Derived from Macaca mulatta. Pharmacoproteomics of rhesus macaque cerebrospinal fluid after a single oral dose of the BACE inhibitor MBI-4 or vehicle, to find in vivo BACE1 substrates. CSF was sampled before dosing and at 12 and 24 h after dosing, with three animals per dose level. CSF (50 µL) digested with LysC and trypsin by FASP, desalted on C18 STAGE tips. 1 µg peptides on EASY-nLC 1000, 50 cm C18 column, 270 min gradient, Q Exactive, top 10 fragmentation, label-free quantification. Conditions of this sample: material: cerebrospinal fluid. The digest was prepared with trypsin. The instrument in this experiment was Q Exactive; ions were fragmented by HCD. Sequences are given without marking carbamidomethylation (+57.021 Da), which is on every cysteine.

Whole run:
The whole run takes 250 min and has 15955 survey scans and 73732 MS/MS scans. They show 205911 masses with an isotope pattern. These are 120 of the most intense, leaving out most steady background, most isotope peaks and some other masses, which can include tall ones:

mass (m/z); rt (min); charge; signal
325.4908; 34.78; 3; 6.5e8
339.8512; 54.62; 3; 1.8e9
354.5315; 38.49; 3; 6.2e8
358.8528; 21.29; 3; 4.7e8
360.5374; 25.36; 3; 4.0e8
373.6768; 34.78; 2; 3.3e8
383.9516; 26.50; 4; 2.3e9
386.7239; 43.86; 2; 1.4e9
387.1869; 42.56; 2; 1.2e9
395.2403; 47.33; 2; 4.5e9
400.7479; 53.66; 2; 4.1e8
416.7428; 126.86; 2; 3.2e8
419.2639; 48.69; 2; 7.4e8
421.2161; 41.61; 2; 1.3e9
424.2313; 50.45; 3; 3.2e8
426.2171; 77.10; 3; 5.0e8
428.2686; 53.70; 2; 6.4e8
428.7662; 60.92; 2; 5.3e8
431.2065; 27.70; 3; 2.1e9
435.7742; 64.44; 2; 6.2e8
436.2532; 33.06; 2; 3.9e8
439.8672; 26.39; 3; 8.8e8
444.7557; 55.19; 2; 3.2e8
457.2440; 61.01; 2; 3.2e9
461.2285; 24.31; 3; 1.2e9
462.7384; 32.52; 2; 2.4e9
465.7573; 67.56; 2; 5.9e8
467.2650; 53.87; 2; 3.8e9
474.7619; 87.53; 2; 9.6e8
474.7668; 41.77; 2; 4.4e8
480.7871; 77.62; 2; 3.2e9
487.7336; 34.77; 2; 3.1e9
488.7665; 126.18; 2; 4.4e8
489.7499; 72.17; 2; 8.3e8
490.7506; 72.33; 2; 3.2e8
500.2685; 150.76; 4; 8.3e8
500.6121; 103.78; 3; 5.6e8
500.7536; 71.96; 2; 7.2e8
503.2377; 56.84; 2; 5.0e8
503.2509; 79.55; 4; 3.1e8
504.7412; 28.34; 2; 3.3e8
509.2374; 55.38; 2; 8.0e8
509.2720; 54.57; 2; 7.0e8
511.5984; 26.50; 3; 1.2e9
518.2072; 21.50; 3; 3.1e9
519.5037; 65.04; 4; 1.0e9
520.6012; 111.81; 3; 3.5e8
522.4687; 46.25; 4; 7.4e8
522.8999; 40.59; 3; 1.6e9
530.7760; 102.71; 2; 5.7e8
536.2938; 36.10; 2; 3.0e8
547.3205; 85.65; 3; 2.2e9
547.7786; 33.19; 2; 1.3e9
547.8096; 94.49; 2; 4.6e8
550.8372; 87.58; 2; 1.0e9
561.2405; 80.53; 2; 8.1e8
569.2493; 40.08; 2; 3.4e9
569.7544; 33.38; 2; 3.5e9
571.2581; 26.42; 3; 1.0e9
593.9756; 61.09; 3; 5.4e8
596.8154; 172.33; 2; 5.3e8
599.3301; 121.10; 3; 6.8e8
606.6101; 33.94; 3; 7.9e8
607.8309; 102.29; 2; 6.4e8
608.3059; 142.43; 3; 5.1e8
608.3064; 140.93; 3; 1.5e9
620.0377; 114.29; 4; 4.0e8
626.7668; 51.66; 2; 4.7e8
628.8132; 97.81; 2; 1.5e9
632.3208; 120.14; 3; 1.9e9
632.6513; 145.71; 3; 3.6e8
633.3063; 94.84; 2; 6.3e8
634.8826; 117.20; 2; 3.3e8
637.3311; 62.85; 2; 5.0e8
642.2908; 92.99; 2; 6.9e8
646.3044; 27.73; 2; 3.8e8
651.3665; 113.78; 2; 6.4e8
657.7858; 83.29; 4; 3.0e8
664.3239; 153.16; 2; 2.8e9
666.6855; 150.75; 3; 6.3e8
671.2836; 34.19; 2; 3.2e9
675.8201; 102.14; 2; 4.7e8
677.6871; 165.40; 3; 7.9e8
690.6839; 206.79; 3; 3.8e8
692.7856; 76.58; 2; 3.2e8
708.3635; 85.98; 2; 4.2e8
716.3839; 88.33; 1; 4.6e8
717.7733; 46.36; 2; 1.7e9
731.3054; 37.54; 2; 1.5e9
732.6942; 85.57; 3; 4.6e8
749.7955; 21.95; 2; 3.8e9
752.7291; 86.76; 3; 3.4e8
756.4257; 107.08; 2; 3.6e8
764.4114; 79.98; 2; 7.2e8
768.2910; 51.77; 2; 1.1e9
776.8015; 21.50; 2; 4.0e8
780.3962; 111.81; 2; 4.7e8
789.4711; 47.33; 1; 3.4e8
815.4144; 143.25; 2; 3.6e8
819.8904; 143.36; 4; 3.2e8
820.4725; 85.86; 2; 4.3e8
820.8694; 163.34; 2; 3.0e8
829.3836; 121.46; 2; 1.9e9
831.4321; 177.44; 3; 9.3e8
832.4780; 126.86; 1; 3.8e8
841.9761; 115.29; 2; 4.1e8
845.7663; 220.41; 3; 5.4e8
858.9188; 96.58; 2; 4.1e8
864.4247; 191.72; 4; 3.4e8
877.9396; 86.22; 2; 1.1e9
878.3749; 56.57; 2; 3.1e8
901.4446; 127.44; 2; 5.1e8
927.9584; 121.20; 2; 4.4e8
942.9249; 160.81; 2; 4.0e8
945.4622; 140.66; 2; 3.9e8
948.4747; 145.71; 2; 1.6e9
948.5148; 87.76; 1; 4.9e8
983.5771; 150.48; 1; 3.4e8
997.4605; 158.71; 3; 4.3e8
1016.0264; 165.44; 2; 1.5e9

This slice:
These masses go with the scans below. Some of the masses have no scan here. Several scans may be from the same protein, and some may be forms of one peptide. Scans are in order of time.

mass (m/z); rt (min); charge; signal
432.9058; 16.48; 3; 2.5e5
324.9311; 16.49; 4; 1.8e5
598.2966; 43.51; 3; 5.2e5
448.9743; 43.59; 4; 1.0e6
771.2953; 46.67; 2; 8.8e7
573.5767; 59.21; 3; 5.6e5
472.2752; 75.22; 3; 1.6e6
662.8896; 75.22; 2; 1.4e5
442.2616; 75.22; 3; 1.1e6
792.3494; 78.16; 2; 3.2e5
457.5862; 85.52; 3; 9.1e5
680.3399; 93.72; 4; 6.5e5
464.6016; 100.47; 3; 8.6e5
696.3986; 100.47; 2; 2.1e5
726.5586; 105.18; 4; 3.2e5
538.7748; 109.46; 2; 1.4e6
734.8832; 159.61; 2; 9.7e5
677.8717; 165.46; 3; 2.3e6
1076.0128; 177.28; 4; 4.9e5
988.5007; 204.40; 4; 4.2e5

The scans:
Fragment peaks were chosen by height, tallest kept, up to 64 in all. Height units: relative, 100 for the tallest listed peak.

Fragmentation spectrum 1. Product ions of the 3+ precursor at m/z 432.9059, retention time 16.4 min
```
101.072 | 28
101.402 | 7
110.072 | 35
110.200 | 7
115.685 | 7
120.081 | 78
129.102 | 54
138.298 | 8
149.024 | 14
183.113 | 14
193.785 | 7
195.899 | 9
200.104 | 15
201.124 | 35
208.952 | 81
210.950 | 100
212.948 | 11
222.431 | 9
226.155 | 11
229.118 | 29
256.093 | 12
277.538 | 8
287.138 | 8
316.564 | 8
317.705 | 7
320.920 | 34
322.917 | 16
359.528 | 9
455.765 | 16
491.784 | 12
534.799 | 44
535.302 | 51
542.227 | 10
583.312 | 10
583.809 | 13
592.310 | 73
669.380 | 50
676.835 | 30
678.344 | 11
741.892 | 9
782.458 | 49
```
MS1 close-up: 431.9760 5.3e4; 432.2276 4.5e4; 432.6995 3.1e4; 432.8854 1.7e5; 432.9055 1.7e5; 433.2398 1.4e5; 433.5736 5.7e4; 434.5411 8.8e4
Marked peaks: immonium Q 101.072, immonium H 110.072, y1-H2O 129.102, a2 201.124, b2 229.118, y7^2 455.765, y9^2 534.799, y9^2 M+1 535.302, y10-H2O^2 583.312, y10-H2O^2 M+1 583.809, y10^2 592.310, y5 669.380, y6 782.458
Assignment: LDSAQITQHRK
How sure: 0.99
From: C4b-binding protein alpha chain (EGK_01711, G7MEQ0)

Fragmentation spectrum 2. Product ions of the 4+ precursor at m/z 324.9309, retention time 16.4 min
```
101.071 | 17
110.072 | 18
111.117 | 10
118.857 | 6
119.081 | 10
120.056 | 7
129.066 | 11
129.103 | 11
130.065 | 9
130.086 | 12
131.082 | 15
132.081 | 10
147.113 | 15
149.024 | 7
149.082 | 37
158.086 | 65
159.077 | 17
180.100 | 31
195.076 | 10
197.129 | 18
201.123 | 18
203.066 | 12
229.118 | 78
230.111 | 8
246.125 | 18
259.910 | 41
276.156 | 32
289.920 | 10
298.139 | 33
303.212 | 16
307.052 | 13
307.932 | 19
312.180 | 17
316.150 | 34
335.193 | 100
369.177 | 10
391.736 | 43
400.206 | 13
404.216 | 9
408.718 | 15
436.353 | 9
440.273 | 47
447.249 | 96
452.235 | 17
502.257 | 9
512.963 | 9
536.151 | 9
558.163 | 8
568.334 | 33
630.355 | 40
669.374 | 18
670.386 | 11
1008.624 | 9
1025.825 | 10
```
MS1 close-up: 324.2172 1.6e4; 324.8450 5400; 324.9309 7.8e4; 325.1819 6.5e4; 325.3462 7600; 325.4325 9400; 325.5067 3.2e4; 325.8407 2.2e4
Marked peaks: immonium Q 101.071, immonium H 110.072, y1-H2O 129.103, y1-NH3 130.086, SA-CO internal 131.082, y1 147.113, SA internal 159.077, a2 201.123, DS internal 203.066, b2 229.118, TQ internal 230.111, y4-NH3^2 276.156, b3-H2O 298.139, y2 303.212, b3 316.150, y5^2 335.193, b4-H2O 369.177, y6^2 391.736, y3 440.273, y7-NH3^2 447.249, y4 568.334, y5 669.374
Assignment: LDSAQITQHRK
How sure: 0.99
From: C4b-binding protein alpha chain (EGK_01711, G7MEQ0)

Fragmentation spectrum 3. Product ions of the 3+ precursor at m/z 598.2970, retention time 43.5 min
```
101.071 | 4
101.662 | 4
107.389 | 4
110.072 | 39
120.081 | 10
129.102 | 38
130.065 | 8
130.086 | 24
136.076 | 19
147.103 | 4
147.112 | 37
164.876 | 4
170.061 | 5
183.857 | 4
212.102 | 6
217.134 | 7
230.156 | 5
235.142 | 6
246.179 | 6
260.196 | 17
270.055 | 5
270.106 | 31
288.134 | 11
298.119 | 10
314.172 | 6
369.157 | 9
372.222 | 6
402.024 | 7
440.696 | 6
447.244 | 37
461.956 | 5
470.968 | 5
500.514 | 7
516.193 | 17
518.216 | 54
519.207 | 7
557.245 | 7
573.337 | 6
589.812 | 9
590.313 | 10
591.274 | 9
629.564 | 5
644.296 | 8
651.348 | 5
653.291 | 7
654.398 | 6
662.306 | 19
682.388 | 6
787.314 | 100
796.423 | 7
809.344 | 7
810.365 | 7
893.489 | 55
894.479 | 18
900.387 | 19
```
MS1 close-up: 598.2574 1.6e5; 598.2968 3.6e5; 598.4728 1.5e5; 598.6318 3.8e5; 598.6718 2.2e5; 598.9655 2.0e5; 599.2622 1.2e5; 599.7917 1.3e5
Marked peaks: immonium H 110.072, y1-H2O 129.102, y1-NH3 130.086, y1 147.112, NP internal 212.102, y2 260.196, PGD internal 270.106, y8^2 447.244, b4 518.216, y11^2 589.812, y11^2 M+1 590.313, b12^2 653.291, y6 682.388, b7 787.314, y7 796.423, y8 893.489, b8 900.387
Assignment: RCSNPGDLPNGHVEIK
How sure: 0.99
From: C4b-binding protein alpha chain (EGK_01711, G7MEQ0)

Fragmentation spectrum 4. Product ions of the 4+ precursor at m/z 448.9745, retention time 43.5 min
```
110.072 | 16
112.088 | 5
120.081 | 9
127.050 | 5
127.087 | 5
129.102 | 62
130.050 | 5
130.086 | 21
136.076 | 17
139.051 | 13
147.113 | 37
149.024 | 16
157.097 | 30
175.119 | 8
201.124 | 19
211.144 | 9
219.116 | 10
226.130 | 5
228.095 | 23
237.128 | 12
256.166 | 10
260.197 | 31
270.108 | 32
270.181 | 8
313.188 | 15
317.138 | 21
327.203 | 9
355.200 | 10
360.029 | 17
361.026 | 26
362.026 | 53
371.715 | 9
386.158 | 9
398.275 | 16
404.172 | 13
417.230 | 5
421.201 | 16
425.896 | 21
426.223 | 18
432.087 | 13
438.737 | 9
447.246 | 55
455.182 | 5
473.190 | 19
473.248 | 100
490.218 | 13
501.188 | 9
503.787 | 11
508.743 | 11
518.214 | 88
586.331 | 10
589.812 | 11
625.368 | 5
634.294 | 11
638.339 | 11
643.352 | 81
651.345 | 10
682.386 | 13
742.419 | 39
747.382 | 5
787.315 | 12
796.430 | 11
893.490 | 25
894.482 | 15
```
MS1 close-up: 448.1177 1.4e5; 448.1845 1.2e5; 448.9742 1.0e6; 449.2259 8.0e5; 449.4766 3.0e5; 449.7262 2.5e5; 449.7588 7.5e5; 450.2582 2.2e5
The same neutral mass as scan 3, in a different charge state and at about the same time. Shared peaks include scan 3's b7, y1, y2, y6, y7, y8, y8^2 and y11^2.
Marked peaks: immonium H 110.072, immonium R-NH3 112.088, y1-H2O 129.102, y1-NH3 130.086, y1 147.113, y2 260.197, PGD internal 270.108, y5^2 313.188, b2 317.138, b3-H2O 386.158, b3 404.172, y12^3 425.896, y8-NH3^2 438.737, y8^2 447.246, a4 490.218, b4-NH3 501.188, y9^2 503.787, b4 518.214, y11^2 589.812, y5 625.368, PNGHVE internal 634.294, y12^2 638.339, y6 682.386, b7 787.315, y7 796.430, y8 893.490
Assignment: RCSNPGDLPNGHVEIK
How sure: 0.99
From: C4b-binding protein alpha chain (EGK_01711, G7MEQ0)

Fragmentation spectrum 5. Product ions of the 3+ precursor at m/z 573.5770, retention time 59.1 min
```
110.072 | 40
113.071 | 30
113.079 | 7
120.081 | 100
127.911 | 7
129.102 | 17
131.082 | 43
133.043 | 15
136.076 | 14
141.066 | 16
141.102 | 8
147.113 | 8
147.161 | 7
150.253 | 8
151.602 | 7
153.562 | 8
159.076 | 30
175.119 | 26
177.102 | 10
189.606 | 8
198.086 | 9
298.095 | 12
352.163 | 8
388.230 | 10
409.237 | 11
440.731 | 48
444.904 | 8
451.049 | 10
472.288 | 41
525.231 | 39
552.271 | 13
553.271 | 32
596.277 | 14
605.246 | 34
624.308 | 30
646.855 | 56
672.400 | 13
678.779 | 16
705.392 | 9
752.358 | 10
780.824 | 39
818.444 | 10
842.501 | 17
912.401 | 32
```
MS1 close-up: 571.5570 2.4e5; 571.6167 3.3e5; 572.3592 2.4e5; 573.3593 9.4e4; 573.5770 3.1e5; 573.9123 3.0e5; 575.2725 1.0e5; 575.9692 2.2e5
Marked peaks: immonium H 110.072, immonium F 120.081, a2 131.082, immonium C(cam) 133.043, immonium Y 136.076, b2-H2O 141.066, b2 159.076, y1 175.119, b3-H2O 198.086, CH internal 298.095, GFF internal 352.163, y9^2 525.231, y5 553.271, y10^2 605.246, y6 624.308, y11^2 678.779, y13^2 780.824, y8 912.401
Assignment: GTGFFCHCQAGYTGR
How sure: 0.99
From: Sushi, nidogen and EGF-like domain-containing protein 1 (SNED1, A0A1D5RH83)

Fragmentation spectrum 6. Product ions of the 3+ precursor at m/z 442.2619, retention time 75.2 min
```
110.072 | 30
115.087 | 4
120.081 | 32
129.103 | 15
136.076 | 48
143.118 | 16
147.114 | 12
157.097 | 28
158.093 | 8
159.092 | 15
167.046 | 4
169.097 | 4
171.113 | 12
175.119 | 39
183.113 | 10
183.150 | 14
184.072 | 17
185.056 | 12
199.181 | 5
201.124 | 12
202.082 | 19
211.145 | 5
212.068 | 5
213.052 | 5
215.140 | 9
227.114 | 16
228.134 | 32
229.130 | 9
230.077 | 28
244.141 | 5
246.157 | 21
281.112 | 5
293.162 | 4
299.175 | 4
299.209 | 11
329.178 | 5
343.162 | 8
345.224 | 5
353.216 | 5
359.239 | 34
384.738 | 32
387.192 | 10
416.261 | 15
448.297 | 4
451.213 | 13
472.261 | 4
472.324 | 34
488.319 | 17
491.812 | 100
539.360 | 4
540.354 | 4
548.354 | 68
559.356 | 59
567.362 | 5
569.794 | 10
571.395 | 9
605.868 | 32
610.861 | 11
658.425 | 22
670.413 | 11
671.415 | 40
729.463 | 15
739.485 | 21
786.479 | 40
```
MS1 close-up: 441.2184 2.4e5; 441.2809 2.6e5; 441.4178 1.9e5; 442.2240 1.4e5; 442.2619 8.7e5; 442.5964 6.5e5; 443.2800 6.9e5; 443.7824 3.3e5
Marked peaks: y1-NH3 158.093, y1 175.119, a2 202.082, b2-H2O 212.068, b2-NH3 213.052, y2-NH3 229.130, b2 230.077, y2 246.157, b3 343.162, y3 359.239, y8^2 448.297, y4 472.324, y9^2 491.812, y10^2 548.354, y5 571.395, y11^2 605.868, y7 739.485
Assignment: NDISRPAVLLAR
How sure: 0.99
From: Sushi, nidogen and EGF-like domain-containing protein 1 (SNED1, A0A1D5RH83)

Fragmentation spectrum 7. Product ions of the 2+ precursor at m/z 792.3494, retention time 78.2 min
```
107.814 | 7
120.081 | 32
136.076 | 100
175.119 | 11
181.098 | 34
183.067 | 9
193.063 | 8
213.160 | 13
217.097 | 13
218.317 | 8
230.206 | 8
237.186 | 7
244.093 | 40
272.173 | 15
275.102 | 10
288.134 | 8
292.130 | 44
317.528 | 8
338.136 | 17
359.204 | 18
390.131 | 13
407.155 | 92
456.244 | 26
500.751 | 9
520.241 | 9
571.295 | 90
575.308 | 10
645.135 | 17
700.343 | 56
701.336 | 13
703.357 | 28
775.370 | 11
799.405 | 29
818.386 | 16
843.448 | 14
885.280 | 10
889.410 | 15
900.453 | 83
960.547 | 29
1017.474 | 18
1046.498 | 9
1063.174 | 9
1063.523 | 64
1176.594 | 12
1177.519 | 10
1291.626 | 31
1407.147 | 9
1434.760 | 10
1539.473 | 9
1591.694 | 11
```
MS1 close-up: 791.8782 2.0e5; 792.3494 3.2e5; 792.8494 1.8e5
Marked peaks: immonium F 120.081, y1 175.119, b2-H2O 217.097, y2 272.173, b3-H2O 288.134, y3 359.204, y6 703.357, y7 818.386, y8 889.410, y9 1017.474, y10 1177.519
Assignment: FSATCQADGTWSPR
How sure: 0.99
From: C4b-binding protein alpha chain (EGK_01711, G7MEQ0)
Apparently also in the isolation window: YQDLYTVEPNNAR (2+), giving b2 292.130, b3 407.155, b4 520.241, y5 571.295, y6 700.343, y7 799.405, y8 900.453, y9 1063.523, y11 1291.626

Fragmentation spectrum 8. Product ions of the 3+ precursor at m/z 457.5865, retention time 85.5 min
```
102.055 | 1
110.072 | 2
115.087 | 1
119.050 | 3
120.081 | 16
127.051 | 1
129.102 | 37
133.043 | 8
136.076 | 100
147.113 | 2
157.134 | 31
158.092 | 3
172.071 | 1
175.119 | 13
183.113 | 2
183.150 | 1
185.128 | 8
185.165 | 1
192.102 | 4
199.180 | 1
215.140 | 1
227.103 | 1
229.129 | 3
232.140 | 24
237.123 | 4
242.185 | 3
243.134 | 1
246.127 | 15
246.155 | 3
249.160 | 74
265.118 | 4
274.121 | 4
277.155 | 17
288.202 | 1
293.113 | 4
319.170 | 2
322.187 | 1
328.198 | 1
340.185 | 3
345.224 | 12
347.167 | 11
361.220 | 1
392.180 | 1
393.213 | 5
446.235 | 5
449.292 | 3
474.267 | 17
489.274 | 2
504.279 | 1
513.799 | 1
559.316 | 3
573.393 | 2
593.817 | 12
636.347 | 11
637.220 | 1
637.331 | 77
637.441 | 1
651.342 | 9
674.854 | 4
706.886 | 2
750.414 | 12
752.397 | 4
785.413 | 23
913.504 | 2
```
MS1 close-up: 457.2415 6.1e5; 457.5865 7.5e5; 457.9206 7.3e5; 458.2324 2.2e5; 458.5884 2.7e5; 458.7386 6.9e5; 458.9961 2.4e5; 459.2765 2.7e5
Marked peaks: immonium E 102.055, immonium C(cam) 133.043, a2 157.134, y1-NH3 158.092, y1 175.119, b2 185.128, y2 232.140, PEL internal 340.185, y3 347.167, y7^2 393.213, y4 446.235, b9-NH3^2 504.279, y9^2 513.799, y5 559.316, y10^2 593.817, y7 785.413, y8 913.504
Assignment: ALCLKPELVN(+0.98)GR
How sure: 0.50
Lower-ranked matches: ALCLKPEIVN(+0.98)GR [0.50]
The I/L forms fit the peaks equally well.
From: C4b-binding protein alpha chain (EGK_01711, G7MEQ0)

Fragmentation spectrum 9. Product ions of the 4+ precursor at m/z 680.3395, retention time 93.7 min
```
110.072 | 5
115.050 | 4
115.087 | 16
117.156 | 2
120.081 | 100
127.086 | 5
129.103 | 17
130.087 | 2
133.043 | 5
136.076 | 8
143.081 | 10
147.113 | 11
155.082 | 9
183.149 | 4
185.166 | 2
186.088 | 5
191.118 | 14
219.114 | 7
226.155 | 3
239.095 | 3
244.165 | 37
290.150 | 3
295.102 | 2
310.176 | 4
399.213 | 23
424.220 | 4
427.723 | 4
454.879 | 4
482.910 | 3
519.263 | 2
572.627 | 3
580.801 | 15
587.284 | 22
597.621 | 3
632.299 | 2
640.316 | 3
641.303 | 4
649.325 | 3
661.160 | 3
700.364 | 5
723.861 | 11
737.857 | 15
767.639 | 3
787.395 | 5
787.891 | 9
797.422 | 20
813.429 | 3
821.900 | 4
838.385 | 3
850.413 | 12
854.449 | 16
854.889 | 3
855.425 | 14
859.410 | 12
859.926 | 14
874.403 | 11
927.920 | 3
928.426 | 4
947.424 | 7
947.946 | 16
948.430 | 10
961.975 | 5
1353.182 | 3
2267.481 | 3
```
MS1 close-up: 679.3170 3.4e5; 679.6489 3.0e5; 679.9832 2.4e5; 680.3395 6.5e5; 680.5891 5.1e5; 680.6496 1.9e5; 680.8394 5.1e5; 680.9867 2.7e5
Marked peaks: immonium H 110.072, immonium F 120.081, GP-CO internal 127.086, y1-H2O 129.103, y1-NH3 130.087, immonium C(cam) 133.043, immonium Y 136.076, y1 147.113, GP internal 155.082, KP internal 226.155, y2 310.176, y6^2 399.213, y3 424.220, y7^2 427.723, y4 587.284, b5 640.316, b18^3 641.303, y5 700.364, b13^2 737.857, b14^2 787.395, b14^2 M+1 787.891, y6 797.422, b15-H2O^2 821.900, b16-H2O^2 850.413, y7 854.449, b16^2 859.410
Assignment: ITCHKPDVSHGEIVSGFGPIYNYK
How sure: 0.90
From: C4b-binding protein alpha chain (EGK_01711, G7MEQ0)

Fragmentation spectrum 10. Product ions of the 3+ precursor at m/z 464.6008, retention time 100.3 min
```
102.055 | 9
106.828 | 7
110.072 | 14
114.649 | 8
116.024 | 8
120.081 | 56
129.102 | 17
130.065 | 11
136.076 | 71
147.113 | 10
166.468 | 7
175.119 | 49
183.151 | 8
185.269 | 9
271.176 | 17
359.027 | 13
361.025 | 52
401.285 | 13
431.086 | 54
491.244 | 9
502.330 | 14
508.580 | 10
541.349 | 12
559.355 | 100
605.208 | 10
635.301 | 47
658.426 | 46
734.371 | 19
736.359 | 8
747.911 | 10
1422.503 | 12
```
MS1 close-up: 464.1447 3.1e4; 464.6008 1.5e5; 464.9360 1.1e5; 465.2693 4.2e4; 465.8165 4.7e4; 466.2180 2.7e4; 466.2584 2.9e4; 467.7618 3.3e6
Marked peaks: immonium E 102.055, immonium Y 136.076, y1 175.119, y2-NH3 271.176, y3 401.285, y4 502.330, y5-H2O 541.349, y5 559.355, b5 635.301, y6 658.426, b6 734.371
Assignment: KEDVYVVGTILR
How sure: 0.99
From: C4b-binding protein alpha chain (EGK_01711, G7MEQ0)

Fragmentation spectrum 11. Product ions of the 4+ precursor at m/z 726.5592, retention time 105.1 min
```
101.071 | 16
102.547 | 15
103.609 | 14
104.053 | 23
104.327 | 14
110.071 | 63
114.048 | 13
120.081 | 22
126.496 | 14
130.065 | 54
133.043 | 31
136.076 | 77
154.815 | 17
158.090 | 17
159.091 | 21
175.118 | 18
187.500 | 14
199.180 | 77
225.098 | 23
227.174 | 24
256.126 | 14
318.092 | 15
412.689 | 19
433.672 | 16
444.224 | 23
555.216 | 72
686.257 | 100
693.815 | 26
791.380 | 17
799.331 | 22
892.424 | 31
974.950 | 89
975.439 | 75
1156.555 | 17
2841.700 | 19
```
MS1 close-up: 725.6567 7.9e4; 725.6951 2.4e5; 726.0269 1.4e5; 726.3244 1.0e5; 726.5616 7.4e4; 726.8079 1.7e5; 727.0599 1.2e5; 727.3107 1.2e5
Marked peaks: immonium Q 101.071, immonium M 104.053, immonium H 110.071, immonium F 120.081, immonium C(cam) 133.043, immonium Y 136.076, immonium W 159.091, b2 225.098, b5 555.216, b6 686.257, y6 791.380, b7 799.331, y7 892.424, y9 1156.555
Assignment: SHSDQMLTCNSDGQWTYTTFCVHK
How sure: 0.90
From: C4b-binding protein alpha chain (EGK_01711, G7MEQ0)

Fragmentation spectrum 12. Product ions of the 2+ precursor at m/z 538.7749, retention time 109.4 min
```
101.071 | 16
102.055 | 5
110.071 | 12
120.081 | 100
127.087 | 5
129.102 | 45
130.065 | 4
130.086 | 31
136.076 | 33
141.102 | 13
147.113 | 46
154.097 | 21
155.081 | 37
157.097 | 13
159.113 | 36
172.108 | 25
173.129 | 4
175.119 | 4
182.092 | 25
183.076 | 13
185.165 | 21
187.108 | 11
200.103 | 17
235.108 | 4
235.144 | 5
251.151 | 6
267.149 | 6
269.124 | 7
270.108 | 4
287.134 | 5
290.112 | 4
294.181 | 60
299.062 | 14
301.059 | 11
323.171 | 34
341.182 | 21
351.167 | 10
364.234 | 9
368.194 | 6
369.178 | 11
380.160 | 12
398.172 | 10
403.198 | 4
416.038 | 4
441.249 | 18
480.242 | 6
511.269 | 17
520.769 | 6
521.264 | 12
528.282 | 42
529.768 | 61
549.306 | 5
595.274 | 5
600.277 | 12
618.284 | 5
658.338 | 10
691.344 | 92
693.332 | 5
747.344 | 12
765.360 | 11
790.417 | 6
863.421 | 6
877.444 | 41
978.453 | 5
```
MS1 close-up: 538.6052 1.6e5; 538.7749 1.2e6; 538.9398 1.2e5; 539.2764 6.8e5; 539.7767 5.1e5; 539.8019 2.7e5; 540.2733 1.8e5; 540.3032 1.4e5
Marked peaks: a1 101.071, immonium F 120.081, y1-H2O 129.102, y1-NH3 130.086, immonium Y 136.076, y1 147.113, SV-CO internal 159.113, a2 172.108, b2-H2O 182.092, b2-NH3 183.076, SV internal 187.108, b2 200.103, SF internal 235.108, b3-H2O 269.124, b3-NH3 270.108, b3 287.134, y2 294.181, b4-H2O 368.194, b4-NH3 369.178, YSF-H2O internal 380.160, YSF internal 398.172, y3 441.249, y4 528.282, p-H2O^2 529.768, b6-H2O 618.284, y5 691.344, b7-H2O 765.360, y6 790.417, y7 877.444
Assignment: QASVYSFFK
How sure: 0.99
From: C4b-binding protein alpha chain (EGK_01711, G7MEQ0)

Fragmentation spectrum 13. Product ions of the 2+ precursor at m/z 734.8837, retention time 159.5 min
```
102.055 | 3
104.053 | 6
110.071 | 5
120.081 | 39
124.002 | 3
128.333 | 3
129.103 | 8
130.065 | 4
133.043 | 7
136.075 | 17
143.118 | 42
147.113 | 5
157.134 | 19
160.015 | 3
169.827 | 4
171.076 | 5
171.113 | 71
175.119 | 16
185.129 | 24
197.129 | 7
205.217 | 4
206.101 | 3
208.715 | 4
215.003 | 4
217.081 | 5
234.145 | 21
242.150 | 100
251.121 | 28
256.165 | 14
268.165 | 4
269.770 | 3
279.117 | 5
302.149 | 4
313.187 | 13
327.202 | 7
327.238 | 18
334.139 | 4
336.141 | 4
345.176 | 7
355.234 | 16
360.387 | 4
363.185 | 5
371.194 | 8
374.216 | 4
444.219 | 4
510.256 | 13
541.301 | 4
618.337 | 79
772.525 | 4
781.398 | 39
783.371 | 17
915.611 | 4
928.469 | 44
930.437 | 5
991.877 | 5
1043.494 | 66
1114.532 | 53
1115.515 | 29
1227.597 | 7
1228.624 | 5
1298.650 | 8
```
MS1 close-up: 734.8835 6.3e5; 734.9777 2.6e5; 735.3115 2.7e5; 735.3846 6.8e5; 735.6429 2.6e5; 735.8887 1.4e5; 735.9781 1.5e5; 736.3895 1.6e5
Marked peaks: immonium F 120.081, immonium Y 136.075, a2 143.118, AL-CO internal 157.134, b2 171.113, y1 175.119, AL internal 185.129, b3 242.150, ALA internal 256.165, PFG internal 302.149, a4 327.238, ADF internal 334.139, b4 355.234, ALAD internal 371.194, y4 374.216, b6 541.301, y6 618.337, y7 781.398, y8 928.469, y9 1043.494, y10 1114.532, y12 1298.650
Assignment: AVALADFYPFGAAR
How sure: 0.99
From: Sushi, nidogen and EGF-like domain-containing protein 1 (SNED1, A0A1D5RH83)

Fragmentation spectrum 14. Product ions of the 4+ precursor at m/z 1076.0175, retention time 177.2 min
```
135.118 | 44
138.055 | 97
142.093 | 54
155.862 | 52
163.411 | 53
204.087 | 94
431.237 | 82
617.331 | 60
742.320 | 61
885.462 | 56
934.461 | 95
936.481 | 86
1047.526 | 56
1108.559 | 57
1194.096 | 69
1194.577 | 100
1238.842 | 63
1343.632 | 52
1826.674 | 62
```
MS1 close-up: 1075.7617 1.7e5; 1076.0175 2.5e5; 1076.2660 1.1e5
Marked peaks: y3 431.237, y5 617.331, y8 934.461, y16^2 936.481, y9 1047.526, y21^2 1194.096, b32^3 1194.577
Assignment: MSDEIVHNLDGCEISLVGDDLDPERESLLLDTTSVQQR via the M+2 peak
How sure: 0.55
Lower-ranked matches: none of these [0.45]
From: Calsyntenin-3 (CLSTN3, F7DNG4), if the peptide is right

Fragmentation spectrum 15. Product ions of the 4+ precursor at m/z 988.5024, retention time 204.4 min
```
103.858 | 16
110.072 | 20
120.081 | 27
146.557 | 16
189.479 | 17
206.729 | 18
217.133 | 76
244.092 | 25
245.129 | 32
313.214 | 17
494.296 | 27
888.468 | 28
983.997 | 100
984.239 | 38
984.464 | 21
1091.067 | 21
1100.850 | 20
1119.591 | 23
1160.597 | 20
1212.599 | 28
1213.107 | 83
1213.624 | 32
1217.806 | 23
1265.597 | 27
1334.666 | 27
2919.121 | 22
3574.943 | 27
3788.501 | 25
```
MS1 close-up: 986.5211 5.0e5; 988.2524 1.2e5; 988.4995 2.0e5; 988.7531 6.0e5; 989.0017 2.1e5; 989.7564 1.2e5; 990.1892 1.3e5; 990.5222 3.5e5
Marked peaks: immonium H 110.072, immonium F 120.081, b2 244.092, y4 494.296, y16^2 888.468, p-NH3^4 983.997, p-NH3^4 M+1 984.239, y10 1119.591, y22^2 1212.599, y22^2 M+1 1213.107, b13-NH3 1265.597, y24^2 1334.666
Assignment: QDDGGSGLRPLSVPFPFFGAEHSGLYVNNNGIISFLK via the M+1 peak
How sure: 0.60
Lower-ranked matches: none of these [0.40]
From: Sushi, nidogen and EGF-like domain-containing protein 1 (SNED1, A0A1D5RH83), if the peptide is right

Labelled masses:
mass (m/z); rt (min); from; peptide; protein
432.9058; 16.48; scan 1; LDSAQITQHRK; C4b-binding protein alpha chain (G7MEQ0)
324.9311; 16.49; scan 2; LDSAQITQHRK; C4b-binding protein alpha chain (G7MEQ0)
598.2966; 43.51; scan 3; RCSNPGDLPNGHVEIK; C4b-binding protein alpha chain (G7MEQ0)
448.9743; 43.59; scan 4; RCSNPGDLPNGHVEIK; C4b-binding protein alpha chain (G7MEQ0)
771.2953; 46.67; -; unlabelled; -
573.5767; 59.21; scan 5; GTGFFCHCQAGYTGR; SNED1
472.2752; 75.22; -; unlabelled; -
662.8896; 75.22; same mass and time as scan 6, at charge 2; NDISRPAVLLAR; SNED1
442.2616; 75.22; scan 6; NDISRPAVLLAR; SNED1
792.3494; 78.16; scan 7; FSATCQADGTWSPR; C4b-binding protein alpha chain (G7MEQ0)
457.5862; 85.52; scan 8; ALCLKPELVN(+0.98)GR (I or L uncertain); C4b-binding protein alpha chain (G7MEQ0)
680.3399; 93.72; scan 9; ITCHKPDVSHGEIVSGFGPIYNYK; C4b-binding protein alpha chain (G7MEQ0)
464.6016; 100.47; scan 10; KEDVYVVGTILR; C4b-binding protein alpha chain (G7MEQ0)
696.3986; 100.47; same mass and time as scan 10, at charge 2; KEDVYVVGTILR; C4b-binding protein alpha chain (G7MEQ0)
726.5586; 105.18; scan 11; SHSDQMLTCNSDGQWTYTTFCVHK; C4b-binding protein alpha chain (G7MEQ0)
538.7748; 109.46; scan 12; QASVYSFFK; C4b-binding protein alpha chain (G7MEQ0)
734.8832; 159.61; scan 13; AVALADFYPFGAAR; SNED1
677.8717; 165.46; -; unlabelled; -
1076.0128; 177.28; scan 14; MSDEIVHNLDGCEISLVGDDLDPERESLLLDTTSVQQR via the M+2 peak (uncertain); CLSTN3, if the peptide is right
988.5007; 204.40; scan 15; QDDGGSGLRPLSVPFPFFGAEHSGLYVNNNGIISFLK via the M+1 peak (uncertain); SNED1, if the peptide is right

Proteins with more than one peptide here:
- Scans 1, 2, 3, 4, 7, 8, 9, 10, 11 and 12: 8 peptides of C4b-binding protein alpha chain (EGK_01711, G7MEQ0). These scans cover residues 161-200, 310-333, 391-402, 443-453, 478-491, 512-520 and 555-566 of its 670 residues.
- Scans 5, 6 and 13: 3 peptides of Sushi, nidogen and EGF-like domain-containing protein 1 (SNED1, A0A1D5RH83). These scans cover residues 25-38, 676-690 and 991-1002 of its 1432 residues. Scan 15 may belong here too.